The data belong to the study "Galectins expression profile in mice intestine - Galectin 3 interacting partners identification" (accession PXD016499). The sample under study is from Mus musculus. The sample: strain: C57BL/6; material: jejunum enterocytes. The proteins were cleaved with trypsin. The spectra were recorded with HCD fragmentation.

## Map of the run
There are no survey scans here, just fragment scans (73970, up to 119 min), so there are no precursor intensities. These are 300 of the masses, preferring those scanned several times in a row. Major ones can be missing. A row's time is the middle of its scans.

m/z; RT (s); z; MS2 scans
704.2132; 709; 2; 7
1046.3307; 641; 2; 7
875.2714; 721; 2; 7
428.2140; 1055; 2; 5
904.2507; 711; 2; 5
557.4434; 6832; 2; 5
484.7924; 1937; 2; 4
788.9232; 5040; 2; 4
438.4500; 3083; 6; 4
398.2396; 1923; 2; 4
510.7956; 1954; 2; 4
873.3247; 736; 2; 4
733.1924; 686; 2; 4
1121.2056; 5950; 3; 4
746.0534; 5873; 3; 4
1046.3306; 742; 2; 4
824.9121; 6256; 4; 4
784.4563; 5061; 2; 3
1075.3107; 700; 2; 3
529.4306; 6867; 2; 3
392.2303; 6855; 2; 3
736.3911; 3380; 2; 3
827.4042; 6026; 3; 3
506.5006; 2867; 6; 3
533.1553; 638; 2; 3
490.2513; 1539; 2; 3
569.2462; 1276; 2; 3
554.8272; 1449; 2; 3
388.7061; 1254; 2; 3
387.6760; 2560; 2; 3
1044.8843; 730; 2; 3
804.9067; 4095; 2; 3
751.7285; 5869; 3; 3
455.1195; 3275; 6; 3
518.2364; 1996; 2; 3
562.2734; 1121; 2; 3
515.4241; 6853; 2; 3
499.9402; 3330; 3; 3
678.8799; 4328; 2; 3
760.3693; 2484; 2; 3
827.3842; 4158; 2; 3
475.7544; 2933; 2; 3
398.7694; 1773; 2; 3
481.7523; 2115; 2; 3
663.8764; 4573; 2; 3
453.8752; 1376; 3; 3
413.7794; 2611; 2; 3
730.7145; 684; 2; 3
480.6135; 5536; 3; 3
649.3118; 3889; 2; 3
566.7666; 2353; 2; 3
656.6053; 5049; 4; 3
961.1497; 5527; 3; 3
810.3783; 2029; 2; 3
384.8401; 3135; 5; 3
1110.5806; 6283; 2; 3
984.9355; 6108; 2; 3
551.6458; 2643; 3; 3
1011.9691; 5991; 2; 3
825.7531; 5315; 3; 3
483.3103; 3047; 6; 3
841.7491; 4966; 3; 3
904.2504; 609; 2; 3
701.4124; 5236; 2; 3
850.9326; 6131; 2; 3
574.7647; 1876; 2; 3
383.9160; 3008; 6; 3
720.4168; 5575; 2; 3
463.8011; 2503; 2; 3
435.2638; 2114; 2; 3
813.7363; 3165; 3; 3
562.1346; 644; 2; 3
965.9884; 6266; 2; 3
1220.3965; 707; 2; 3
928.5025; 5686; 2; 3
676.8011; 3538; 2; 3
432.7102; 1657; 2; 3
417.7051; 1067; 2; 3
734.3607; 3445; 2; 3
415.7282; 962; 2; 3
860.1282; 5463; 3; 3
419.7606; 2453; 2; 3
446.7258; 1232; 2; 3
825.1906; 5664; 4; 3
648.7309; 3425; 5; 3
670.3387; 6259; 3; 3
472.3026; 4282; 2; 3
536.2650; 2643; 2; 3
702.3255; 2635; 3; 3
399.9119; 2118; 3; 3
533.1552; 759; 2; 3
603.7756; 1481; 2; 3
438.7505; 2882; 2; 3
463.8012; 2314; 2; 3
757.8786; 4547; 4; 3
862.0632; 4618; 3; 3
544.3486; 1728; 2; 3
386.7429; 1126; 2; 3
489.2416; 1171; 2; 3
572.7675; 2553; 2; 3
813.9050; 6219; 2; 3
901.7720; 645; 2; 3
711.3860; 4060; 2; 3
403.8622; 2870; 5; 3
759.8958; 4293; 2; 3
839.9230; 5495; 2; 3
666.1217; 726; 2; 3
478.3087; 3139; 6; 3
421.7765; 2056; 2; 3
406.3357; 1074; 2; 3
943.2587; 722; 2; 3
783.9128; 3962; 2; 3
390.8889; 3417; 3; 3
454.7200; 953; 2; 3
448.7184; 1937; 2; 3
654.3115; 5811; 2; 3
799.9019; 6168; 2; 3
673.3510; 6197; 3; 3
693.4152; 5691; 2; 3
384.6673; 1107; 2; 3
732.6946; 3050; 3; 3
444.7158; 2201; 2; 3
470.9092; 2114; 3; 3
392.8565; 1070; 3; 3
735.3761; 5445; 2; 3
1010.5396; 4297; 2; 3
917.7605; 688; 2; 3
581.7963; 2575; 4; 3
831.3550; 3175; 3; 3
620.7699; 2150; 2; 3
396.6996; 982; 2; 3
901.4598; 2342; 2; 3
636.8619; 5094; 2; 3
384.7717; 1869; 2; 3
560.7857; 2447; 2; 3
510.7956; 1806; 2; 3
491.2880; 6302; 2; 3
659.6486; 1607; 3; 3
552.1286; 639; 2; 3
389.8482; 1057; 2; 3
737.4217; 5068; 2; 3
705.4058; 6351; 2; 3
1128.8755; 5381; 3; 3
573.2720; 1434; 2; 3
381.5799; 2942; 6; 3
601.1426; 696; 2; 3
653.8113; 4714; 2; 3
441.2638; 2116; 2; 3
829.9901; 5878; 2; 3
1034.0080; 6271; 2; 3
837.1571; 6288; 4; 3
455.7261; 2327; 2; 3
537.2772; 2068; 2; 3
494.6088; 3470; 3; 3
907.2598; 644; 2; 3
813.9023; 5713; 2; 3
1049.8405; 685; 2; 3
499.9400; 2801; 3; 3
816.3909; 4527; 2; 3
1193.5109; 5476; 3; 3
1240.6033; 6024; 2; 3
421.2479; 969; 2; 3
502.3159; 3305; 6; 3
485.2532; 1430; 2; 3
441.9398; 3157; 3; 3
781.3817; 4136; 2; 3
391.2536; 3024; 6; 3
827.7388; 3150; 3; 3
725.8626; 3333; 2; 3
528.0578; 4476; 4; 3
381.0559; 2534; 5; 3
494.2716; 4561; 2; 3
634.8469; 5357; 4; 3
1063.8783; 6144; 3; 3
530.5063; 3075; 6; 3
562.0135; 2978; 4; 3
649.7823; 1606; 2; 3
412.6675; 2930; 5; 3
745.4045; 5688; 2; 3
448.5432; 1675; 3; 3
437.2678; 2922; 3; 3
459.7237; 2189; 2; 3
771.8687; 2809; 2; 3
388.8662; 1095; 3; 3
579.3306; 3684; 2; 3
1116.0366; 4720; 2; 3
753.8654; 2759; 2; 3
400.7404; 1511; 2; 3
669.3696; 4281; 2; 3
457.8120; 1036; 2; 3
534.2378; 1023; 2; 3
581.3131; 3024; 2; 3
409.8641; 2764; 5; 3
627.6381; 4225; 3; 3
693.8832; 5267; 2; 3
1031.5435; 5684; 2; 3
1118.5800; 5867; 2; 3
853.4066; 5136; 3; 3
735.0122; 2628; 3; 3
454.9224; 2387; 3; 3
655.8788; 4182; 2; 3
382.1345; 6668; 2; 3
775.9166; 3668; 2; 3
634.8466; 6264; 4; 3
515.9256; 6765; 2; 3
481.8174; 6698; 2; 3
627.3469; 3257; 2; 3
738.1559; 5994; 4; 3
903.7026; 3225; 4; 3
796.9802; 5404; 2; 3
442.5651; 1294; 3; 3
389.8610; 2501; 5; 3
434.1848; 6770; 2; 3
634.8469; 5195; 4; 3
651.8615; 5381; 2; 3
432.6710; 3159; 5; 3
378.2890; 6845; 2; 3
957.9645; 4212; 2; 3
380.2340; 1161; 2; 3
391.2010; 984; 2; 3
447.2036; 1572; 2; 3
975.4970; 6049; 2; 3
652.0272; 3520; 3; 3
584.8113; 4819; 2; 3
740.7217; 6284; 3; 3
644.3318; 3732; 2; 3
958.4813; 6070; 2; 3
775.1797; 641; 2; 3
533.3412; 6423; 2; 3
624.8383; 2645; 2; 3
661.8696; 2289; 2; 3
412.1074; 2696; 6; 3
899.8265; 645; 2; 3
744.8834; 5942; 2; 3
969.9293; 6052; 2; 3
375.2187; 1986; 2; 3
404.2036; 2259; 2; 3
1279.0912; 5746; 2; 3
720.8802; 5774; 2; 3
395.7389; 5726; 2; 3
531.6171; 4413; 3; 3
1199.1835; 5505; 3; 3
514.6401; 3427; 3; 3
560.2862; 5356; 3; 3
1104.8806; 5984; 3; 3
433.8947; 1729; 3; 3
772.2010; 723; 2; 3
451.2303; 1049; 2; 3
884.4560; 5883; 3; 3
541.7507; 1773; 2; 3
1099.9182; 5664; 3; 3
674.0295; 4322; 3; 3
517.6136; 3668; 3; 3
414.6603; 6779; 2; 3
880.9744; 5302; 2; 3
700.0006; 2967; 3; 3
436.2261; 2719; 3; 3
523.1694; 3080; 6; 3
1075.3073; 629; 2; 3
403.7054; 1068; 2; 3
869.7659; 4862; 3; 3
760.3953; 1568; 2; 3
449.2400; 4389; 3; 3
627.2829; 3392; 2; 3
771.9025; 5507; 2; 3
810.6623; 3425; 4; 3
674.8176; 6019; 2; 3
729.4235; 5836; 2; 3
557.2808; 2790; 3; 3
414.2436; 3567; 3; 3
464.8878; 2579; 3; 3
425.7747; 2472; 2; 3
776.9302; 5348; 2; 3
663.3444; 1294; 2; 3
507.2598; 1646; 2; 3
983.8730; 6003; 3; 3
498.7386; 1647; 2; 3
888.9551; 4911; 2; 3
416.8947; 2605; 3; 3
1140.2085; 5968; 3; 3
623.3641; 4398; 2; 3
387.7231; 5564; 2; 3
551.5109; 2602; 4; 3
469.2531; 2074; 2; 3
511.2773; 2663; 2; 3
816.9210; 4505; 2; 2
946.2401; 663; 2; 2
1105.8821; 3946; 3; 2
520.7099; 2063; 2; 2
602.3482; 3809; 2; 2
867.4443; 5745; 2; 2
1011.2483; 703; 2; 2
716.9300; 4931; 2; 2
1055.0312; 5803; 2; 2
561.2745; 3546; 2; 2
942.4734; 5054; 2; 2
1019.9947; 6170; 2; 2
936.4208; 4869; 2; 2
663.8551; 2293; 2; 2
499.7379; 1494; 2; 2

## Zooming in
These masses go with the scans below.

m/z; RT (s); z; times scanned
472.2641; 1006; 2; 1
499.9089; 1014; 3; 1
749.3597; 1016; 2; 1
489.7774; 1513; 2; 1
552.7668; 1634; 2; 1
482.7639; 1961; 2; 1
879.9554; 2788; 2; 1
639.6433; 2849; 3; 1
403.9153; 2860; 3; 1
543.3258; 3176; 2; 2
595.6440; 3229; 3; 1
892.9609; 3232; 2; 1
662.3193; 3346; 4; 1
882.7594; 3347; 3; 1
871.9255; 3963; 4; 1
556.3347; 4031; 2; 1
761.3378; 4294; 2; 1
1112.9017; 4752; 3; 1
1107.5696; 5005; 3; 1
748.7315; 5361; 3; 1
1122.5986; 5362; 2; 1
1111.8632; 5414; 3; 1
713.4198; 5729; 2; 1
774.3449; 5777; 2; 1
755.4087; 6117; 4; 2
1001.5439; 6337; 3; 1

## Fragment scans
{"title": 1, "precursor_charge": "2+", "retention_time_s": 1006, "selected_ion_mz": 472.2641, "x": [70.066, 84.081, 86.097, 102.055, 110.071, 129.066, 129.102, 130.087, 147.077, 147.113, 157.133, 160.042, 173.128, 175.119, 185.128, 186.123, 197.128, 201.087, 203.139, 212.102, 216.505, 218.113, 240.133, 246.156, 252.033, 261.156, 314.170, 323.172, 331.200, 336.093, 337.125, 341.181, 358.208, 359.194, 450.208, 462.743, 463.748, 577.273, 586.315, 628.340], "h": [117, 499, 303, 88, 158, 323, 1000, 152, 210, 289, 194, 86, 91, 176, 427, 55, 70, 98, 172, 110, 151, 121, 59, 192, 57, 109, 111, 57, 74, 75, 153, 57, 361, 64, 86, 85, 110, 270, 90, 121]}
Putative peptide: KQTDIPNK (prob. 99%)
Peak annotations: immonium P (70.066); immonium K-NH3 (84.081); immonium L/I (86.097); y1-H2O (129.102); y1-NH3 (130.087); y1 (147.113); b2-NH3 (240.133); y2 (261.156); b3-NH3 (341.181); b3 (358.208); parent-NH3 2+ (463.748); b5 (586.315)

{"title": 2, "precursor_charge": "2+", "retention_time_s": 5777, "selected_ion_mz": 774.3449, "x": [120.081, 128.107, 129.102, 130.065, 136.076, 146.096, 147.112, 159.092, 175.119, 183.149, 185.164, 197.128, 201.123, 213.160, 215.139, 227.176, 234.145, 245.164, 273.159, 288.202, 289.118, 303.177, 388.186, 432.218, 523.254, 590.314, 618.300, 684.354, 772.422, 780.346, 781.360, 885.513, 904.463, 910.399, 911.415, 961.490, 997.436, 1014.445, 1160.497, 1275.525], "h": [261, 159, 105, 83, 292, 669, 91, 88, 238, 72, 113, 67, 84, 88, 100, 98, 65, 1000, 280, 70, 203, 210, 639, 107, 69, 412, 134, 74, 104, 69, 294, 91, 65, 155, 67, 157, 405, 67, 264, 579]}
Putative peptide: [+26.0157]-VFDYSEYWEGAR (prob. 80%)
Peak annotations: immonium F (120.081); immonium Y (136.076); immonium W (159.092); y1 (175.119); a2 (245.164); b2 (273.159); y3 (303.177); b3 (388.186); y4 (432.218); y5 (618.300); y6 (781.360); y7 (910.399); y8 (997.436); y9 (1160.497); y10 (1275.525)

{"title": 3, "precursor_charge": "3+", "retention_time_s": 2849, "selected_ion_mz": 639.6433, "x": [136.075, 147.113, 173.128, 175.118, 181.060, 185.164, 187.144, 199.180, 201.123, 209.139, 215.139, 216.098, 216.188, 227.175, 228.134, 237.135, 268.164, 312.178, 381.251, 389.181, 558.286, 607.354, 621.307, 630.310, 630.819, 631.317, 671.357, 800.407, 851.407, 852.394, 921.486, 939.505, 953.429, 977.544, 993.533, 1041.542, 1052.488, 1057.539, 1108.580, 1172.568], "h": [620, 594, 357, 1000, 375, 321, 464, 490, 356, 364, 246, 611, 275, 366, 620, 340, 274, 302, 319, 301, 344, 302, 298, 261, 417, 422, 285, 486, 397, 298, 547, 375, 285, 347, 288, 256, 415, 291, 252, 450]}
Putative peptide: SQGGSSLQDGSLELM[+15.9949]VHR (prob. 90%)
Peak annotations: y1 (175.118); b2 (216.098); y2 (312.178); y4 (558.286); y5 (671.357); y6 (800.407); y16 2+ (851.407); y9 (1057.539); y10 (1172.568)

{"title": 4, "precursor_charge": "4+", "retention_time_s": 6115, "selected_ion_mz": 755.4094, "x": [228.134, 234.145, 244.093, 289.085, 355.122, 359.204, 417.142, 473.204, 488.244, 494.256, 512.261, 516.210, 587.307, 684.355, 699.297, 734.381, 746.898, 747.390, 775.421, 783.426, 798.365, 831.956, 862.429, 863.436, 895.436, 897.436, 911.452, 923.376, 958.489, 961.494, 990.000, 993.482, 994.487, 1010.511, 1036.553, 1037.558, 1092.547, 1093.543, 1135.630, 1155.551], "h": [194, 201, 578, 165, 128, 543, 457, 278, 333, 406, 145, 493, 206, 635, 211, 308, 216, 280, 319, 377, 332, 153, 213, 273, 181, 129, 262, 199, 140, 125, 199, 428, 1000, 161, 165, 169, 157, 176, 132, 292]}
Putative peptide: SITDIINIGIGGSDLGPLM[+15.9949]VTEALKPYSK (prob. 90%)
Peak annotations: y2 (234.145); y4 (494.256); b5-H2O (512.261); y13 2+ (746.898); y14 2+ (775.421); y15 2+ (831.956); y18 2+ (961.494); y19 2+ (990.000); y9 (1036.553); y20-H2O 2+ (1037.558); y10 (1135.630)

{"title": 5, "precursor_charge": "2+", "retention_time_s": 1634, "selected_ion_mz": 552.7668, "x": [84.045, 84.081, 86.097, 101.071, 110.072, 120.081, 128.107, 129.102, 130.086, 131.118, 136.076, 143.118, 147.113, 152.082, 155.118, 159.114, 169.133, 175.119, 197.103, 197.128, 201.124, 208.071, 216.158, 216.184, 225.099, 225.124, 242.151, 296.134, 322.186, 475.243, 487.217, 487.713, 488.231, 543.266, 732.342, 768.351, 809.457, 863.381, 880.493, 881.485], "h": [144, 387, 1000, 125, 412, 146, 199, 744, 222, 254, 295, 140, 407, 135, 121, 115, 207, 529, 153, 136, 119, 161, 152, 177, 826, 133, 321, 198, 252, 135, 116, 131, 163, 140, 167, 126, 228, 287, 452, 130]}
Putative peptide: LQMAADHYR (prob. 95%)
Peak annotations: immonium Q-NH3 (84.045); immonium L/I (86.097); immonium Q (101.071); immonium H (110.072); immonium Y (136.076); y1 (175.119); b2-NH3 (225.124); b2 (242.151); y3 (475.243); y8-H2O 2+ (487.217); y8-NH3 2+ (487.713); y6 (732.342); y7 (863.381)

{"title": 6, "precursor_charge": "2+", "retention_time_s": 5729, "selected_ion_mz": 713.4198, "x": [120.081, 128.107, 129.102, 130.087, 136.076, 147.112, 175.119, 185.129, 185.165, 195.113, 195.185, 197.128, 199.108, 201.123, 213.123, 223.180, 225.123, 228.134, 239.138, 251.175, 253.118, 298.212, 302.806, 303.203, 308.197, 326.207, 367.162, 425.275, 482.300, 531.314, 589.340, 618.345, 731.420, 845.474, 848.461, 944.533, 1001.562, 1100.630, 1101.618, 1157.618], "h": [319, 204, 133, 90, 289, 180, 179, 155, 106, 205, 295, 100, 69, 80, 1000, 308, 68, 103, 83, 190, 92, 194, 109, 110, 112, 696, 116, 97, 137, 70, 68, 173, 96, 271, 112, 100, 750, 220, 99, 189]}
Putative peptide: [+42.0106]-LGLVGVNLSLDGVK (prob. 85%)
Peak annotations: a1 (128.107); y1-H2O (129.102); y1-NH3 (130.087); y1 (147.112); a2 (185.129); b2-H2O (195.113); internal-LS (201.123); b2 (213.123); internal-NL (228.134); a3 (298.212); y3 (303.203); b3-H2O (308.197); b3 (326.207); b4 (425.275); b5 (482.300); y5 (531.314); y6 (618.345); y8 (845.474); y9 (944.533); y10 (1001.562); y11 (1100.630)

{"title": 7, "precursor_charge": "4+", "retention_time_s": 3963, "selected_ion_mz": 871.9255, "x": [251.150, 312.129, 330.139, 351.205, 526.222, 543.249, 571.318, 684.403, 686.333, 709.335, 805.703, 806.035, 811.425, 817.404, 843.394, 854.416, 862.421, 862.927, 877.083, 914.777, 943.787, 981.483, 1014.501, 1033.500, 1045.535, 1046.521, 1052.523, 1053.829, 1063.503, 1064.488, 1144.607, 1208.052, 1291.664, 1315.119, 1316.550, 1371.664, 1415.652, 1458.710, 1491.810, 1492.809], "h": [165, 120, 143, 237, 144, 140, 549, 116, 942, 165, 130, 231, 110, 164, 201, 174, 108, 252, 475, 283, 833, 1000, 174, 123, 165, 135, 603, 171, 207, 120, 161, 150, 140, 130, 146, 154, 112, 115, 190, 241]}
Putative peptide: NSQGGVISITISSDWAEPRDPSNQEDVEAARR (prob. 90%)
Peak annotations: b3-H2O (312.129); b3 (330.139); y6 2+ (351.205); b6-NH3 (526.222); b6 (543.249); y12 2+ (686.333); y18 3+ (709.335); y21 3+ (805.703); y21 3+ 13C (806.035); y22 3+ (843.394); y23 3+ (877.083); y24 3+ (914.777); y25 3+ (943.787); y26 3+ (981.483); y27 3+ (1014.501); y28 3+ (1033.500); y29 3+ (1052.523); y18 2+ (1063.503); y21 2+ (1208.052); y23 2+ (1315.119); y12 (1371.664)

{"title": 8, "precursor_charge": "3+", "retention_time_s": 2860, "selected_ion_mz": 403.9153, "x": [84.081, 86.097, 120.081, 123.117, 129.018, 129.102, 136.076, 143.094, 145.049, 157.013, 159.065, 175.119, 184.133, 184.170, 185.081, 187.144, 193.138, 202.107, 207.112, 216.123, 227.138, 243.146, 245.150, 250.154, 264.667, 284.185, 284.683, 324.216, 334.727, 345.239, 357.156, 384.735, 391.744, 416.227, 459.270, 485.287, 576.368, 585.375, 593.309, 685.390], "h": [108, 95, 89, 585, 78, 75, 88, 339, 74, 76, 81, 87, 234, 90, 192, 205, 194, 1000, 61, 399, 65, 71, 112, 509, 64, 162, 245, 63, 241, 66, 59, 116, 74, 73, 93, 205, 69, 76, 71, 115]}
Putative peptide: KGLVDQPLALR (prob. 60%)
Peak annotations: immonium K-NH3 (84.081); immonium L/I (86.097); y1 (175.119)

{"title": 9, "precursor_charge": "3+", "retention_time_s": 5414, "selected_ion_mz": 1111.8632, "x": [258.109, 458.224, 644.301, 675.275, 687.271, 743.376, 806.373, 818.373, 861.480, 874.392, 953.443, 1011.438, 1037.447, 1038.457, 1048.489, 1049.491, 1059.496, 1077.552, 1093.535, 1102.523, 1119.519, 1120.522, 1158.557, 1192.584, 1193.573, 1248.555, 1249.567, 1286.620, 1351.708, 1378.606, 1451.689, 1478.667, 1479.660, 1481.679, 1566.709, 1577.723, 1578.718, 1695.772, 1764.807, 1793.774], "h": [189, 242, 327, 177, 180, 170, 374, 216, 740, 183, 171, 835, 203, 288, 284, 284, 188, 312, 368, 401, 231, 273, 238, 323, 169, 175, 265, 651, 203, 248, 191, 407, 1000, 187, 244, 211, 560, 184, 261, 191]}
Putative peptide: TVC[+57.0215]IYGHLDVQPAALEDGW[+15.9949]DSEPFTLVER (prob. 40%)
Peak annotations: y7 (861.480); b9 (1059.496); y9 (1077.552); b20-NH3 2+ (1120.522); b10 (1158.557); y10 (1192.584); b11 (1286.620); y12 (1451.689); y13 (1566.709); y14 (1695.772)

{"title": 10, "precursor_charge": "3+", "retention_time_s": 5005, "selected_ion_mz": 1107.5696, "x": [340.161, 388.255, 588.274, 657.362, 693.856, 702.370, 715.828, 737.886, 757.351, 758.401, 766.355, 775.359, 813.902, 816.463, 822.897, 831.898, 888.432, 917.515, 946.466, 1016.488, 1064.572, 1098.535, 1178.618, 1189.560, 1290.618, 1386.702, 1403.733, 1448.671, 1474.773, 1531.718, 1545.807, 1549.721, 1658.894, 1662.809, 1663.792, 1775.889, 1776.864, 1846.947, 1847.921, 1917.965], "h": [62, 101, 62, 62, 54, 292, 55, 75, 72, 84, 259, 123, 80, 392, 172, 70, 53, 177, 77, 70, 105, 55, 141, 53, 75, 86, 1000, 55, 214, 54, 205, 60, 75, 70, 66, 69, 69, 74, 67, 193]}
Putative peptide: KEQGTLTGMNETSATLIAAPQNFTPSMILQK (prob. 99%)
Peak annotations: internal-PQN (340.161); y3 (388.255); internal-PQNFT (588.274); b6 (657.362); y12-NH3 2+ (693.856); y12 2+ (702.370); b14-H2O 2+ (715.828); y13 2+ (737.886); b7 (758.401); b15-H2O 2+ (766.355); b15 2+ (775.359); y7 (816.463); b16-H2O 2+ (822.897); b16 2+ (831.898); b17 2+ (888.432); y8 (917.515); b9 (946.466); y9 (1064.572); y10 (1178.618); b11 (1189.560); b12 (1290.618); y12-NH3 (1386.702); y12 (1403.733); b14 (1448.671); y13 (1474.773); b15-H2O (1531.718); y14 (1545.807); b15 (1549.721); y15 (1658.894); b16 (1662.809); b17 (1775.889); b18 (1846.947); b19 (1917.965)

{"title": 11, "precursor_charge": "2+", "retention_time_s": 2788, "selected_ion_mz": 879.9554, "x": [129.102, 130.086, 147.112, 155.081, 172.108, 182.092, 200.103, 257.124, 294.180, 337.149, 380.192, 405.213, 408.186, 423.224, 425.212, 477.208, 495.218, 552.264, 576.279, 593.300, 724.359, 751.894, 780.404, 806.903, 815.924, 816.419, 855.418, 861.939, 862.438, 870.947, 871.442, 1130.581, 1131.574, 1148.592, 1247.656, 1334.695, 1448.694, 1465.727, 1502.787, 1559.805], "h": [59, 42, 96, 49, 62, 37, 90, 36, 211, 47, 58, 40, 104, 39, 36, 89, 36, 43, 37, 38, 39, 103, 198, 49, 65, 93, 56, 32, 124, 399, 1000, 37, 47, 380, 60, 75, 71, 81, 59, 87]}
Putative peptide: QAGPASVPLRTEEEFK (prob. 99%)
Peak annotations: y1-H2O (129.102); y1-NH3 (130.086); y1 (147.112); internal-GP (155.081); a2 (172.108); b2-H2O (182.092); b2 (200.103); b3 (257.124); y2 (294.180); b4-NH3 (337.149); y3-H2O (405.213); b5-NH3 (408.186); y3 (423.224); b5 (425.212); b6-NH3 (495.218); y4 (552.264); b7-H2O (593.300); b14-H2O 2+ (724.359); y13 2+ (751.894); y14 2+ (780.404); b15 2+ (806.903); y15 2+ (815.924); y15 2+ 13C (816.419); parent-H2O 2+ (870.947); parent-NH3 2+ (871.442); y9-H2O (1130.581); y9-NH3 (1131.574); y9 (1148.592); y10 (1247.656); y11 (1334.695); b14-NH3 (1448.694); b14 (1465.727); y13 (1502.787); y14 (1559.805)

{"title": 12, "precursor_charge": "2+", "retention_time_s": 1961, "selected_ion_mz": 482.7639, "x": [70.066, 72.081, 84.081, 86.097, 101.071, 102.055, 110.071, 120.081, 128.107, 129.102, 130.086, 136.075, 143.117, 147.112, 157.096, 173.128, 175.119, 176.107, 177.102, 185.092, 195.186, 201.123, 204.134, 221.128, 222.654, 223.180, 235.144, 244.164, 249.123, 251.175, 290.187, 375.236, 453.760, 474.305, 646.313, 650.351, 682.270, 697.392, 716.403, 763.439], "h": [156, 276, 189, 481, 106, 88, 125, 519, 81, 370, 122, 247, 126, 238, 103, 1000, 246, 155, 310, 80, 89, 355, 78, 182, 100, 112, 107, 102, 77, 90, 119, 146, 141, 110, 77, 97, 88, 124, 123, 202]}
Putative peptide: FTNQVISR (prob. 99%)
Peak annotations: immonium V (72.081); immonium L/I (86.097); immonium Q (101.071); immonium F (120.081); y1 (175.119); a2 (221.128); b2 (249.123); y3 (375.236); y4 (474.305); y6 (716.403)

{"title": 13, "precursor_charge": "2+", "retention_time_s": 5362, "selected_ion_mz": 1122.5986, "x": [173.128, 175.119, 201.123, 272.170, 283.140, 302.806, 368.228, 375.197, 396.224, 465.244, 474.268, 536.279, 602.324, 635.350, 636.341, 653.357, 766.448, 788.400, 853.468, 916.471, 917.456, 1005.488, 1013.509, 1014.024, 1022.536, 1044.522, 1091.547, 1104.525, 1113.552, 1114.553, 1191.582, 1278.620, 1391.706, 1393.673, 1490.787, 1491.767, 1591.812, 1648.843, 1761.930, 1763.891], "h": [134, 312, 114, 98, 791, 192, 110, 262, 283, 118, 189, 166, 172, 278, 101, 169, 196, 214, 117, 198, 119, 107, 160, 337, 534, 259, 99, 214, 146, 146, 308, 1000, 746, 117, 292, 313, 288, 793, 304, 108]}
Putative peptide: SLPGQLGTVISFQQWQVAER (prob. 90%)
Peak annotations: a2 (173.128); y1 (175.119); b2 (201.123); internal-PGQ (283.140); y3 (375.197); internal-LPGQ (396.224); b5-H2O (465.244); y4 (474.268); y5 (602.324); b7-H2O (635.350); b7-NH3 (636.341); b7 (653.357); y6 (788.400); b9 (853.468); y7 (916.471); y18-NH3 2+ (1014.024); y18 2+ (1022.536); y8 (1044.522); y9 (1191.582); y10 (1278.620); y11 (1391.706); y12 (1490.787); y13 (1591.812); y14 (1648.843); y15 (1761.930)

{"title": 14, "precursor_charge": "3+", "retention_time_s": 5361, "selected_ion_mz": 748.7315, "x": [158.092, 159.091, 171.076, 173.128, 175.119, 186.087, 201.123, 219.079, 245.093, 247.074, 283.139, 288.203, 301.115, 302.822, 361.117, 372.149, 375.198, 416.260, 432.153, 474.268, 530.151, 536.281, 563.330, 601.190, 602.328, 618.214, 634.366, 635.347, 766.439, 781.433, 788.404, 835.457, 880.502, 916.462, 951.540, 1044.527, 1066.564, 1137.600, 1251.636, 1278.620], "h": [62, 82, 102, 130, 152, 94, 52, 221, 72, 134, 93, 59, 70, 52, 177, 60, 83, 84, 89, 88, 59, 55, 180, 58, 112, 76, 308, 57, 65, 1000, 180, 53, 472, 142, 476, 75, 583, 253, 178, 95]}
Same neutral mass as scan 13, in a different charge state and at about the same time. Recurring here: that scan's y1, y3, y4, y5, y6, y7, y8 and y10.
Putative peptide: SLPGQLGTVISFQQWQVAER (prob. 90%)
Peak annotations: y1-NH3 (158.092); immonium W (159.091); a2 (173.128); y1 (175.119); b2 (201.123); internal-PGQ (283.139); y3 (375.198); y4 (474.268); y5 (602.328); b7-H2O (635.347); y6 (788.404); y7 (916.462); y8 (1044.527); y10 (1278.620)
Probably mixed in: DMNADAVFAFQLR (2+), giving b2 (247.074); y2 (288.203); b3 (361.117); y3 (416.260); b4 (432.153); y4 (563.330); b6 (618.214); y5 (634.366); y6 (781.433); y7 (880.502); y8 (951.540); y9 (1066.564); y10 (1137.600)

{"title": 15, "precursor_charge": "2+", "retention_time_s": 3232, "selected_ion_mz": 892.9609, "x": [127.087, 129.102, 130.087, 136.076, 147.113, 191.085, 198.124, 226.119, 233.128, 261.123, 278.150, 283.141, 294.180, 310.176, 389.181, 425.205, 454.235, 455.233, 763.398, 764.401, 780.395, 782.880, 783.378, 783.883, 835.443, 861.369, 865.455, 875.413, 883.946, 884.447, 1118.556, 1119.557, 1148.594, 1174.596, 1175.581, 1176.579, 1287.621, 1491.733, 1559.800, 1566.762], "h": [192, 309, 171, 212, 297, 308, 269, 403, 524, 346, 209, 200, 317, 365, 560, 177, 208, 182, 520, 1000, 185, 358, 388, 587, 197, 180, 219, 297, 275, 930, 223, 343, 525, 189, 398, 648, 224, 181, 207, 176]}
Putative peptide: [+26.0157]-QAGPASVPLRTEEEFK (prob. 40%)
Peak annotations: a1 (127.087); y1-H2O (129.102); y1-NH3 (130.087); y1 (147.113); a2 (198.124); b2 (226.119); b3 (283.141); y2 (294.180); parent-H2O 2+ (883.946); parent-NH3 2+ (884.447); y9 (1148.594); b14 (1491.733); y14 (1559.800)

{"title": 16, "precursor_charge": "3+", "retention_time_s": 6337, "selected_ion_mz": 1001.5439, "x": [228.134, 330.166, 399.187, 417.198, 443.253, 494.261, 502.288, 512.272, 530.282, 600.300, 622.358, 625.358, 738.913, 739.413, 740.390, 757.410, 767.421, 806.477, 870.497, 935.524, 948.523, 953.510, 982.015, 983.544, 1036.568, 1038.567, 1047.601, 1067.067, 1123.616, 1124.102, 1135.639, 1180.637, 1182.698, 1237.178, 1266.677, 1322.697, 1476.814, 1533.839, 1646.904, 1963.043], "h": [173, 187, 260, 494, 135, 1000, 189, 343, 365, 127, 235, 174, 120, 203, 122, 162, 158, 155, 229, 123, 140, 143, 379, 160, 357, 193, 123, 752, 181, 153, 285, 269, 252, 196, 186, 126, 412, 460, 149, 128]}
Relative to scan 4, this peptide measures about 16.00 Da lighter. The peaks in common include that scan's y4, y9 and y10. Moved by the same mass, divided by the ion's charge: scan 4's y13 2+ to 738.913, y14 2+ to 767.421, y18 2+ to 953.510, y19 2+ to 982.015.
Putative peptide: SITDIINIGIGGSDLGPLMVTEALKPYSK (prob. 99%)
Peak annotations: internal-IN (228.134); internal-ITD (330.166); b4-H2O (399.187); b4 (417.198); internal-ITDI (443.253); y4 (494.261); a5 (502.288); b5-H2O (512.272); b5 (530.282); y5 (622.358); b6-H2O (625.358); y13 2+ (738.913); y13 2+ 13C (739.413); b7-NH3 (740.390); b7 (757.410); y14 2+ (767.421); y7 (806.477); b8 (870.497); y8 (935.524); y18 2+ (953.510); y19 2+ (982.015); y9 (1036.568); y20 2+ (1038.567); y21 2+ (1067.067); y22 2+ (1123.616); y10 (1135.639); y23 2+ (1180.637); y24 2+ (1237.178); y11 (1266.677); y13 (1476.814); y14 (1533.839); y15 (1646.904); y19 (1963.043)

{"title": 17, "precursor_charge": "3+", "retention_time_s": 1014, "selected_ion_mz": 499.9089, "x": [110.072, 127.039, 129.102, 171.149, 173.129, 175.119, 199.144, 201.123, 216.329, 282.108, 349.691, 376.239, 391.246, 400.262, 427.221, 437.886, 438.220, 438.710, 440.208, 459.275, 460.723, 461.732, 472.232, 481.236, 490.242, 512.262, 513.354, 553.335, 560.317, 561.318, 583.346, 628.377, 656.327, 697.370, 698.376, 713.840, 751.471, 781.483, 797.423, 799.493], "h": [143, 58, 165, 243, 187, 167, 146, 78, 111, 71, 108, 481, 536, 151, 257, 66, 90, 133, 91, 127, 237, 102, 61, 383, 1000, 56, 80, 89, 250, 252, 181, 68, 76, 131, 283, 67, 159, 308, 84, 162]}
Putative peptide: ADC[+57.0215]KEEHDIPRK (prob. 90%)
Peak annotations: immonium H (110.072); y1-H2O (129.102); y3 (400.262); y10 3+ (437.886); y10 3+ 13C (438.220); y8 2+ (512.262); y4 (513.354); y5 (628.377); y10 2+ (656.327); y11 2+ (713.840)

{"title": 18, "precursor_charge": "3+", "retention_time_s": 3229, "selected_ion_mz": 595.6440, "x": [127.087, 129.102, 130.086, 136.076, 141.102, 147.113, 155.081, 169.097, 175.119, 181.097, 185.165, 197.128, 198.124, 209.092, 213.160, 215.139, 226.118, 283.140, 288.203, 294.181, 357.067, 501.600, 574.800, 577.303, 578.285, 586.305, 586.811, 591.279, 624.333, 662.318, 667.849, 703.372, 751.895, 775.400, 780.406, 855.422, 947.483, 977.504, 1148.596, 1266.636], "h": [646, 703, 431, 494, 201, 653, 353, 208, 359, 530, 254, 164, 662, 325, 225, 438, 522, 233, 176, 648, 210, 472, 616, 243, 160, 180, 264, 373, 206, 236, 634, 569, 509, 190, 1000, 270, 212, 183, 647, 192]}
Against scan 11, the neutral mass is about 26.01 Da heavier. The peaks in common include scan 11's y1, y2, y9, y13 2+ and y14 2+. Shifted by that mass: that scan's b2 to 226.118, b3 to 283.140.
Putative peptide: [+26.0157]-QAGPASVPLRTEEEFK (prob. 90%)
Peak annotations: a1 (127.087); y1-H2O (129.102); y1-NH3 (130.086); internal-PA-CO (141.102); y1 (147.113); b1 (155.081); internal-PA (169.097); internal-VP (197.128); a2 (198.124); b2-NH3 (209.092); b2 (226.118); b3 (283.140); y2 (294.181); y13 3+ (501.600); y9 2+ (574.800); y10 2+ (624.333); y11 2+ (667.849); y12 2+ (703.372); y13 2+ (751.895); y14 2+ (780.406); y9 (1148.596)

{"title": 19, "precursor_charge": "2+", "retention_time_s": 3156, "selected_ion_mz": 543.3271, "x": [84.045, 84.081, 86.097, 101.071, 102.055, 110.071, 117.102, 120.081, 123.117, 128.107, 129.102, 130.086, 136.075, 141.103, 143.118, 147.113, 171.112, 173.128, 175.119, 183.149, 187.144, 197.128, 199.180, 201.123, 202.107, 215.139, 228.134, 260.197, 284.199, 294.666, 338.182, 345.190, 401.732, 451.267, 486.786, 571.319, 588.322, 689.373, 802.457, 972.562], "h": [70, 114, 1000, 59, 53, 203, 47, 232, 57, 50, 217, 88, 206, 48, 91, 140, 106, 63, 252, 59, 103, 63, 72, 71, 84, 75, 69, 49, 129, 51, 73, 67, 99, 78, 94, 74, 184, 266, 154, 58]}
Putative peptide: LGILTHLYR (prob. 99%)
Peak annotations: immonium L/I (86.097); immonium H (110.071); immonium Y (136.075); a2 (143.118); b2 (171.112); y1 (175.119); internal-LT-CO (187.144); internal-LT-H2O (197.128); internal-LT (215.139); b3 (284.199); y4 2+ (294.666); y2 (338.182); y5 2+ (345.190); y6 2+ (401.732); y3 (451.267); y8 2+ (486.786); y4 (588.322); y5 (689.373); y6 (802.457); y8 (972.562)

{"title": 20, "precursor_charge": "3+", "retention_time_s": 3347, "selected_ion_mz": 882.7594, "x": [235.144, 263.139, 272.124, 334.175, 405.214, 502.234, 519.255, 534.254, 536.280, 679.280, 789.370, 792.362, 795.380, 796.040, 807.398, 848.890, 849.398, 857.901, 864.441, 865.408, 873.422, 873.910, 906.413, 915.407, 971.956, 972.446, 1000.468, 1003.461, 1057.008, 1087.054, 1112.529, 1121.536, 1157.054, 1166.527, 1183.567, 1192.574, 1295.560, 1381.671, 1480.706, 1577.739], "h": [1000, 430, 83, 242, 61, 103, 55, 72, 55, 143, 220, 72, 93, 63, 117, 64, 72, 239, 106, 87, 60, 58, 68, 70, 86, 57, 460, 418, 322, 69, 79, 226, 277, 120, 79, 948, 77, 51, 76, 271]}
Putative peptide: YVAAELGLDHPGKEYPNIC[+57.0215]AGTDR (prob. 99%)
Peak annotations: a2 (235.144); b2 (263.139); internal-AAE (272.124); b3 (334.175); b4 (405.214); y9 2+ (502.234); y5 (519.255); b5 (534.254); y6 (679.280); y14 2+ (789.370); y7 (792.362); y22 3+ (795.380); y15-H2O 2+ (848.890); y15-NH3 2+ (849.398); y15 2+ (857.901); y8 (906.413); y16 2+ (915.407); y17 2+ (971.956); y18 2+ (1000.468); y9 (1003.461); y19 2+ (1057.008); y20-H2O 2+ (1112.529); y20 2+ (1121.536); y21 2+ (1157.054); y10 (1166.527); y22-H2O 2+ (1183.567); y22 2+ (1192.574); y11 (1295.560); y14 (1577.739)

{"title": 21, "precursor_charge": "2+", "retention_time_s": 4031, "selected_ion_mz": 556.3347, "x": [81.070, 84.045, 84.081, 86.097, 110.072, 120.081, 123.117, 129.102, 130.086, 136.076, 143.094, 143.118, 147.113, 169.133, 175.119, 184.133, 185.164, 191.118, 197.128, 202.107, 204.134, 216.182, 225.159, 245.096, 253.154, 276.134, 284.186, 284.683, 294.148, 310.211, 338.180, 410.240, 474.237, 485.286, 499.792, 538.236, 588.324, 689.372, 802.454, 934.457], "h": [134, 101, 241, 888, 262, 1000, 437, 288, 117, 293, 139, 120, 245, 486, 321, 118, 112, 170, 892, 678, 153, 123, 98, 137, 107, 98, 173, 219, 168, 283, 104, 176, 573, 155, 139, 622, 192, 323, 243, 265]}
Putative peptide: [+26.0157]-LGILTHLYR (prob. 25%)
Peak annotations: immonium L/I (86.097); immonium H (110.072); immonium Y (136.076); a2 (169.133); y1 (175.119); b2 (197.128); b3 (310.211); y2 (338.180); y4 (588.324); y5 (689.372); y6 (802.454)

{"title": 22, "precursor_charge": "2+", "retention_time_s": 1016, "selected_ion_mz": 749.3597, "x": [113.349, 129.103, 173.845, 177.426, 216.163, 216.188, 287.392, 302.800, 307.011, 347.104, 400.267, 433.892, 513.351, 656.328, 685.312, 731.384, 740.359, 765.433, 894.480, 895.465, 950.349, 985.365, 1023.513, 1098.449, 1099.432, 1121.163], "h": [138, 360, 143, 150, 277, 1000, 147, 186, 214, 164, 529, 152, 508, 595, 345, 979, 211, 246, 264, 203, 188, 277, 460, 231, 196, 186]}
The same neutral mass as scan 17, in a different charge state and at about the same time. Recurring here: that scan's y3, y4 and y10 2+.
Putative peptide: ADC[+57.0215]KEEHDIPRK (prob. 99%)
Peak annotations: y1-H2O (129.103); b3 (347.104); y3 (400.267); y4 (513.351); y10 2+ (656.328); parent-H2O 2+ (740.359); y6 (765.433); y7 (894.480); b8 (985.365); y8 (1023.513); b9 (1098.449)

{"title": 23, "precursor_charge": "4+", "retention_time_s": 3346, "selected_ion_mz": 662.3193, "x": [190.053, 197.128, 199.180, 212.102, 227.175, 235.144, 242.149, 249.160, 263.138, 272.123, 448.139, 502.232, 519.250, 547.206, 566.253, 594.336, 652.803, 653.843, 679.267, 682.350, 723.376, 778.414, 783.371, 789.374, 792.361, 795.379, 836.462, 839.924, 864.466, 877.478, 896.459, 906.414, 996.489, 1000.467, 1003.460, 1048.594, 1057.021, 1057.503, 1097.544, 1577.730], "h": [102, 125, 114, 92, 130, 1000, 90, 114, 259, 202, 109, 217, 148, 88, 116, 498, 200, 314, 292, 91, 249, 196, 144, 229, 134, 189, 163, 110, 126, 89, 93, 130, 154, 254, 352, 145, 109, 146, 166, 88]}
Same neutral mass as scan 20, in a different charge state and at about the same time. The peaks in common include scan 20's y7, y8, y9, y9 2+, y14, y14 2+, y18 2+ and y22 3+.
Putative peptide: YVAAELGLDHPGKEYPNIC[+57.0215]AGTDR (prob. 90%)
Peak annotations: internal-PN (212.102); a2 (235.144); internal-VAA (242.149); b2 (263.138); internal-AAE (272.123); y9 2+ (502.232); y5 (519.250); y14 2+ (789.374); y7 (792.361); y22 3+ (795.379); y8 (906.414); y18 2+ (1000.467); y9 (1003.460); y14 (1577.730)

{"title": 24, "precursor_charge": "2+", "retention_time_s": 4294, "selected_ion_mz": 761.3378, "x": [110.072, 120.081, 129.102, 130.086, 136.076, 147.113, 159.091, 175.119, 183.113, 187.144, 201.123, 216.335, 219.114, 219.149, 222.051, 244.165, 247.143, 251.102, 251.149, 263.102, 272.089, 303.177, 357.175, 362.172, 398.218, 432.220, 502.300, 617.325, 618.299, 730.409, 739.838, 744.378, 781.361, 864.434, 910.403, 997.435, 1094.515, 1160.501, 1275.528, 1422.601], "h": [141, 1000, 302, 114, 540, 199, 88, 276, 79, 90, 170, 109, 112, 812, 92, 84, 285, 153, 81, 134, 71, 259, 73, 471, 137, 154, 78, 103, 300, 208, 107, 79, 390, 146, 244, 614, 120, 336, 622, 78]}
Putative peptide: VFDYSEYWEGAR (prob. 99%)
Peak annotations: immonium F (120.081); immonium Y (136.076); immonium W (159.091); y1 (175.119); a2 (219.149); b2 (247.143); internal-YS (251.102); internal-FD (263.102); y3 (303.177); b3 (362.172); y4 (432.220); y5 (618.299); y6 (781.361); y7 (910.403); y8 (997.435); y9 (1160.501); y10 (1275.528); y11 (1422.601)

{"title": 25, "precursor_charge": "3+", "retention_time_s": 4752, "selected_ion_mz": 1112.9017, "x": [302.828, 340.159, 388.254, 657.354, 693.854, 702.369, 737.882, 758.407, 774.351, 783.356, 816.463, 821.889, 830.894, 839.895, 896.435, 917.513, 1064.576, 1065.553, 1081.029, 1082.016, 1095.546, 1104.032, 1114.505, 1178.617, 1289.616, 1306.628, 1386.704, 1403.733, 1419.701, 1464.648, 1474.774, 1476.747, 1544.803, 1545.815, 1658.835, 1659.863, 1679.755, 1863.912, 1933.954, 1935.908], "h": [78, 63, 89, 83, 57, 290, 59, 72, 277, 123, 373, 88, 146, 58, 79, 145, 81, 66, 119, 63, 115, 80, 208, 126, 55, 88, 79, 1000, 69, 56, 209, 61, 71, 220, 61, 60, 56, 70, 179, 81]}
Against scan 10, the neutral mass is about 16.00 Da heavier. Shared peaks include scan 10's y8, y9, y10, y12, y12 2+, y13, y13 2+ and y14. Shifted by that mass, divided by the ion's charge: that scan's b14 to 1464.648, b15 2+ to 783.356, b16 2+ to 839.895, b17 2+ to 896.435, b19 to 1933.954.
Putative peptide: KEQGTLTGM[+15.9949]NETSATLIAAPQNFTPSMILQK (prob. 90%)
Peak annotations: internal-PQN (340.159); y3 (388.254); b6 (657.354); y12-NH3 2+ (693.854); y12 2+ (702.369); y13 2+ (737.882); b7 (758.407); b15-H2O 2+ (774.351); b15 2+ (783.356); y7 (816.463); b16-H2O 2+ (830.894); b16 2+ (839.895); b17 2+ (896.435); y8 (917.513); y9 (1064.576); y10 (1178.617); y12-NH3 (1386.704); y12 (1403.733); b14 (1464.648); y13 (1474.774); y14 (1545.815); b19 (1933.954)

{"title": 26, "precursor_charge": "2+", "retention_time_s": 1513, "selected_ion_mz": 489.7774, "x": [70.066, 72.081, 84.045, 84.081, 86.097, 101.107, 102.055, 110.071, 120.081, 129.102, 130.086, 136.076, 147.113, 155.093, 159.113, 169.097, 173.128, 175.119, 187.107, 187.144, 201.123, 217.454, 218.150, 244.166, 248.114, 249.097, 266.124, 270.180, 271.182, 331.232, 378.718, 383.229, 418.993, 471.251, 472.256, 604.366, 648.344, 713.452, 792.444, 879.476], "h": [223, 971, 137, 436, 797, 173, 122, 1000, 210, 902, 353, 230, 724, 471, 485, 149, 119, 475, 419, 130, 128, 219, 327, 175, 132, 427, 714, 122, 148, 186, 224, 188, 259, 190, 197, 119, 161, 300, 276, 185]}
Putative peptide: VSSTTATALK (prob. 98%)
Peak annotations: immonium V (72.081); immonium K-NH3 (84.081); immonium L/I (86.097); immonium K (101.107); y1-H2O (129.102); y1-NH3 (130.086); y1 (147.113); a2 (159.113); b2-H2O (169.097); b2 (187.107); y3 (331.232); y6 (604.366); y8 (792.444); y9 (879.476)

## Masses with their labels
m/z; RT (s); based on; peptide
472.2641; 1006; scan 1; KQTDIPNK
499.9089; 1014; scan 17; ADC[+57.0215]KEEHDIPRK
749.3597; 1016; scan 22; ADC[+57.0215]KEEHDIPRK
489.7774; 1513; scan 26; VSSTTATALK
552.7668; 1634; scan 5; LQMAADHYR
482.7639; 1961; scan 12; FTNQVISR
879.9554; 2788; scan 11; QAGPASVPLRTEEEFK
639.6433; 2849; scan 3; SQGGSSLQDGSLELM[+15.9949]VHR
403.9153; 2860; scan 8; KGLVDQPLALR (uncertain)
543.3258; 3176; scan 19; LGILTHLYR
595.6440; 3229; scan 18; [+26.0157]-QAGPASVPLRTEEEFK
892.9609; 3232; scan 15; [+26.0157]-QAGPASVPLRTEEEFK (only a guess)
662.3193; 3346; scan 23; YVAAELGLDHPGKEYPNIC[+57.0215]AGTDR
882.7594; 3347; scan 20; YVAAELGLDHPGKEYPNIC[+57.0215]AGTDR
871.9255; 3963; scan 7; NSQGGVISITISSDWAEPRDPSNQEDVEAARR
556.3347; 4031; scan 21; [+26.0157]-LGILTHLYR (only a guess)
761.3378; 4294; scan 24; VFDYSEYWEGAR
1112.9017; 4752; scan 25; KEQGTLTGM[+15.9949]NETSATLIAAPQNFTPSMILQK
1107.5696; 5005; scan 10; KEQGTLTGMNETSATLIAAPQNFTPSMILQK
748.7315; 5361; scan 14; SLPGQLGTVISFQQWQVAER
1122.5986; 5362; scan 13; SLPGQLGTVISFQQWQVAER
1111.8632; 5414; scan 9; TVC[+57.0215]IYGHLDVQPAALEDGW[+15.9949]DSEPFTLVER (only a guess)
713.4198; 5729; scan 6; [+42.0106]-LGLVGVNLSLDGVK
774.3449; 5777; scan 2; [+26.0157]-VFDYSEYWEGAR (uncertain)
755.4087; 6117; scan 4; SITDIINIGIGGSDLGPLM[+15.9949]VTEALKPYSK
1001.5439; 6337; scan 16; SITDIINIGIGGSDLGPLMVTEALKPYSK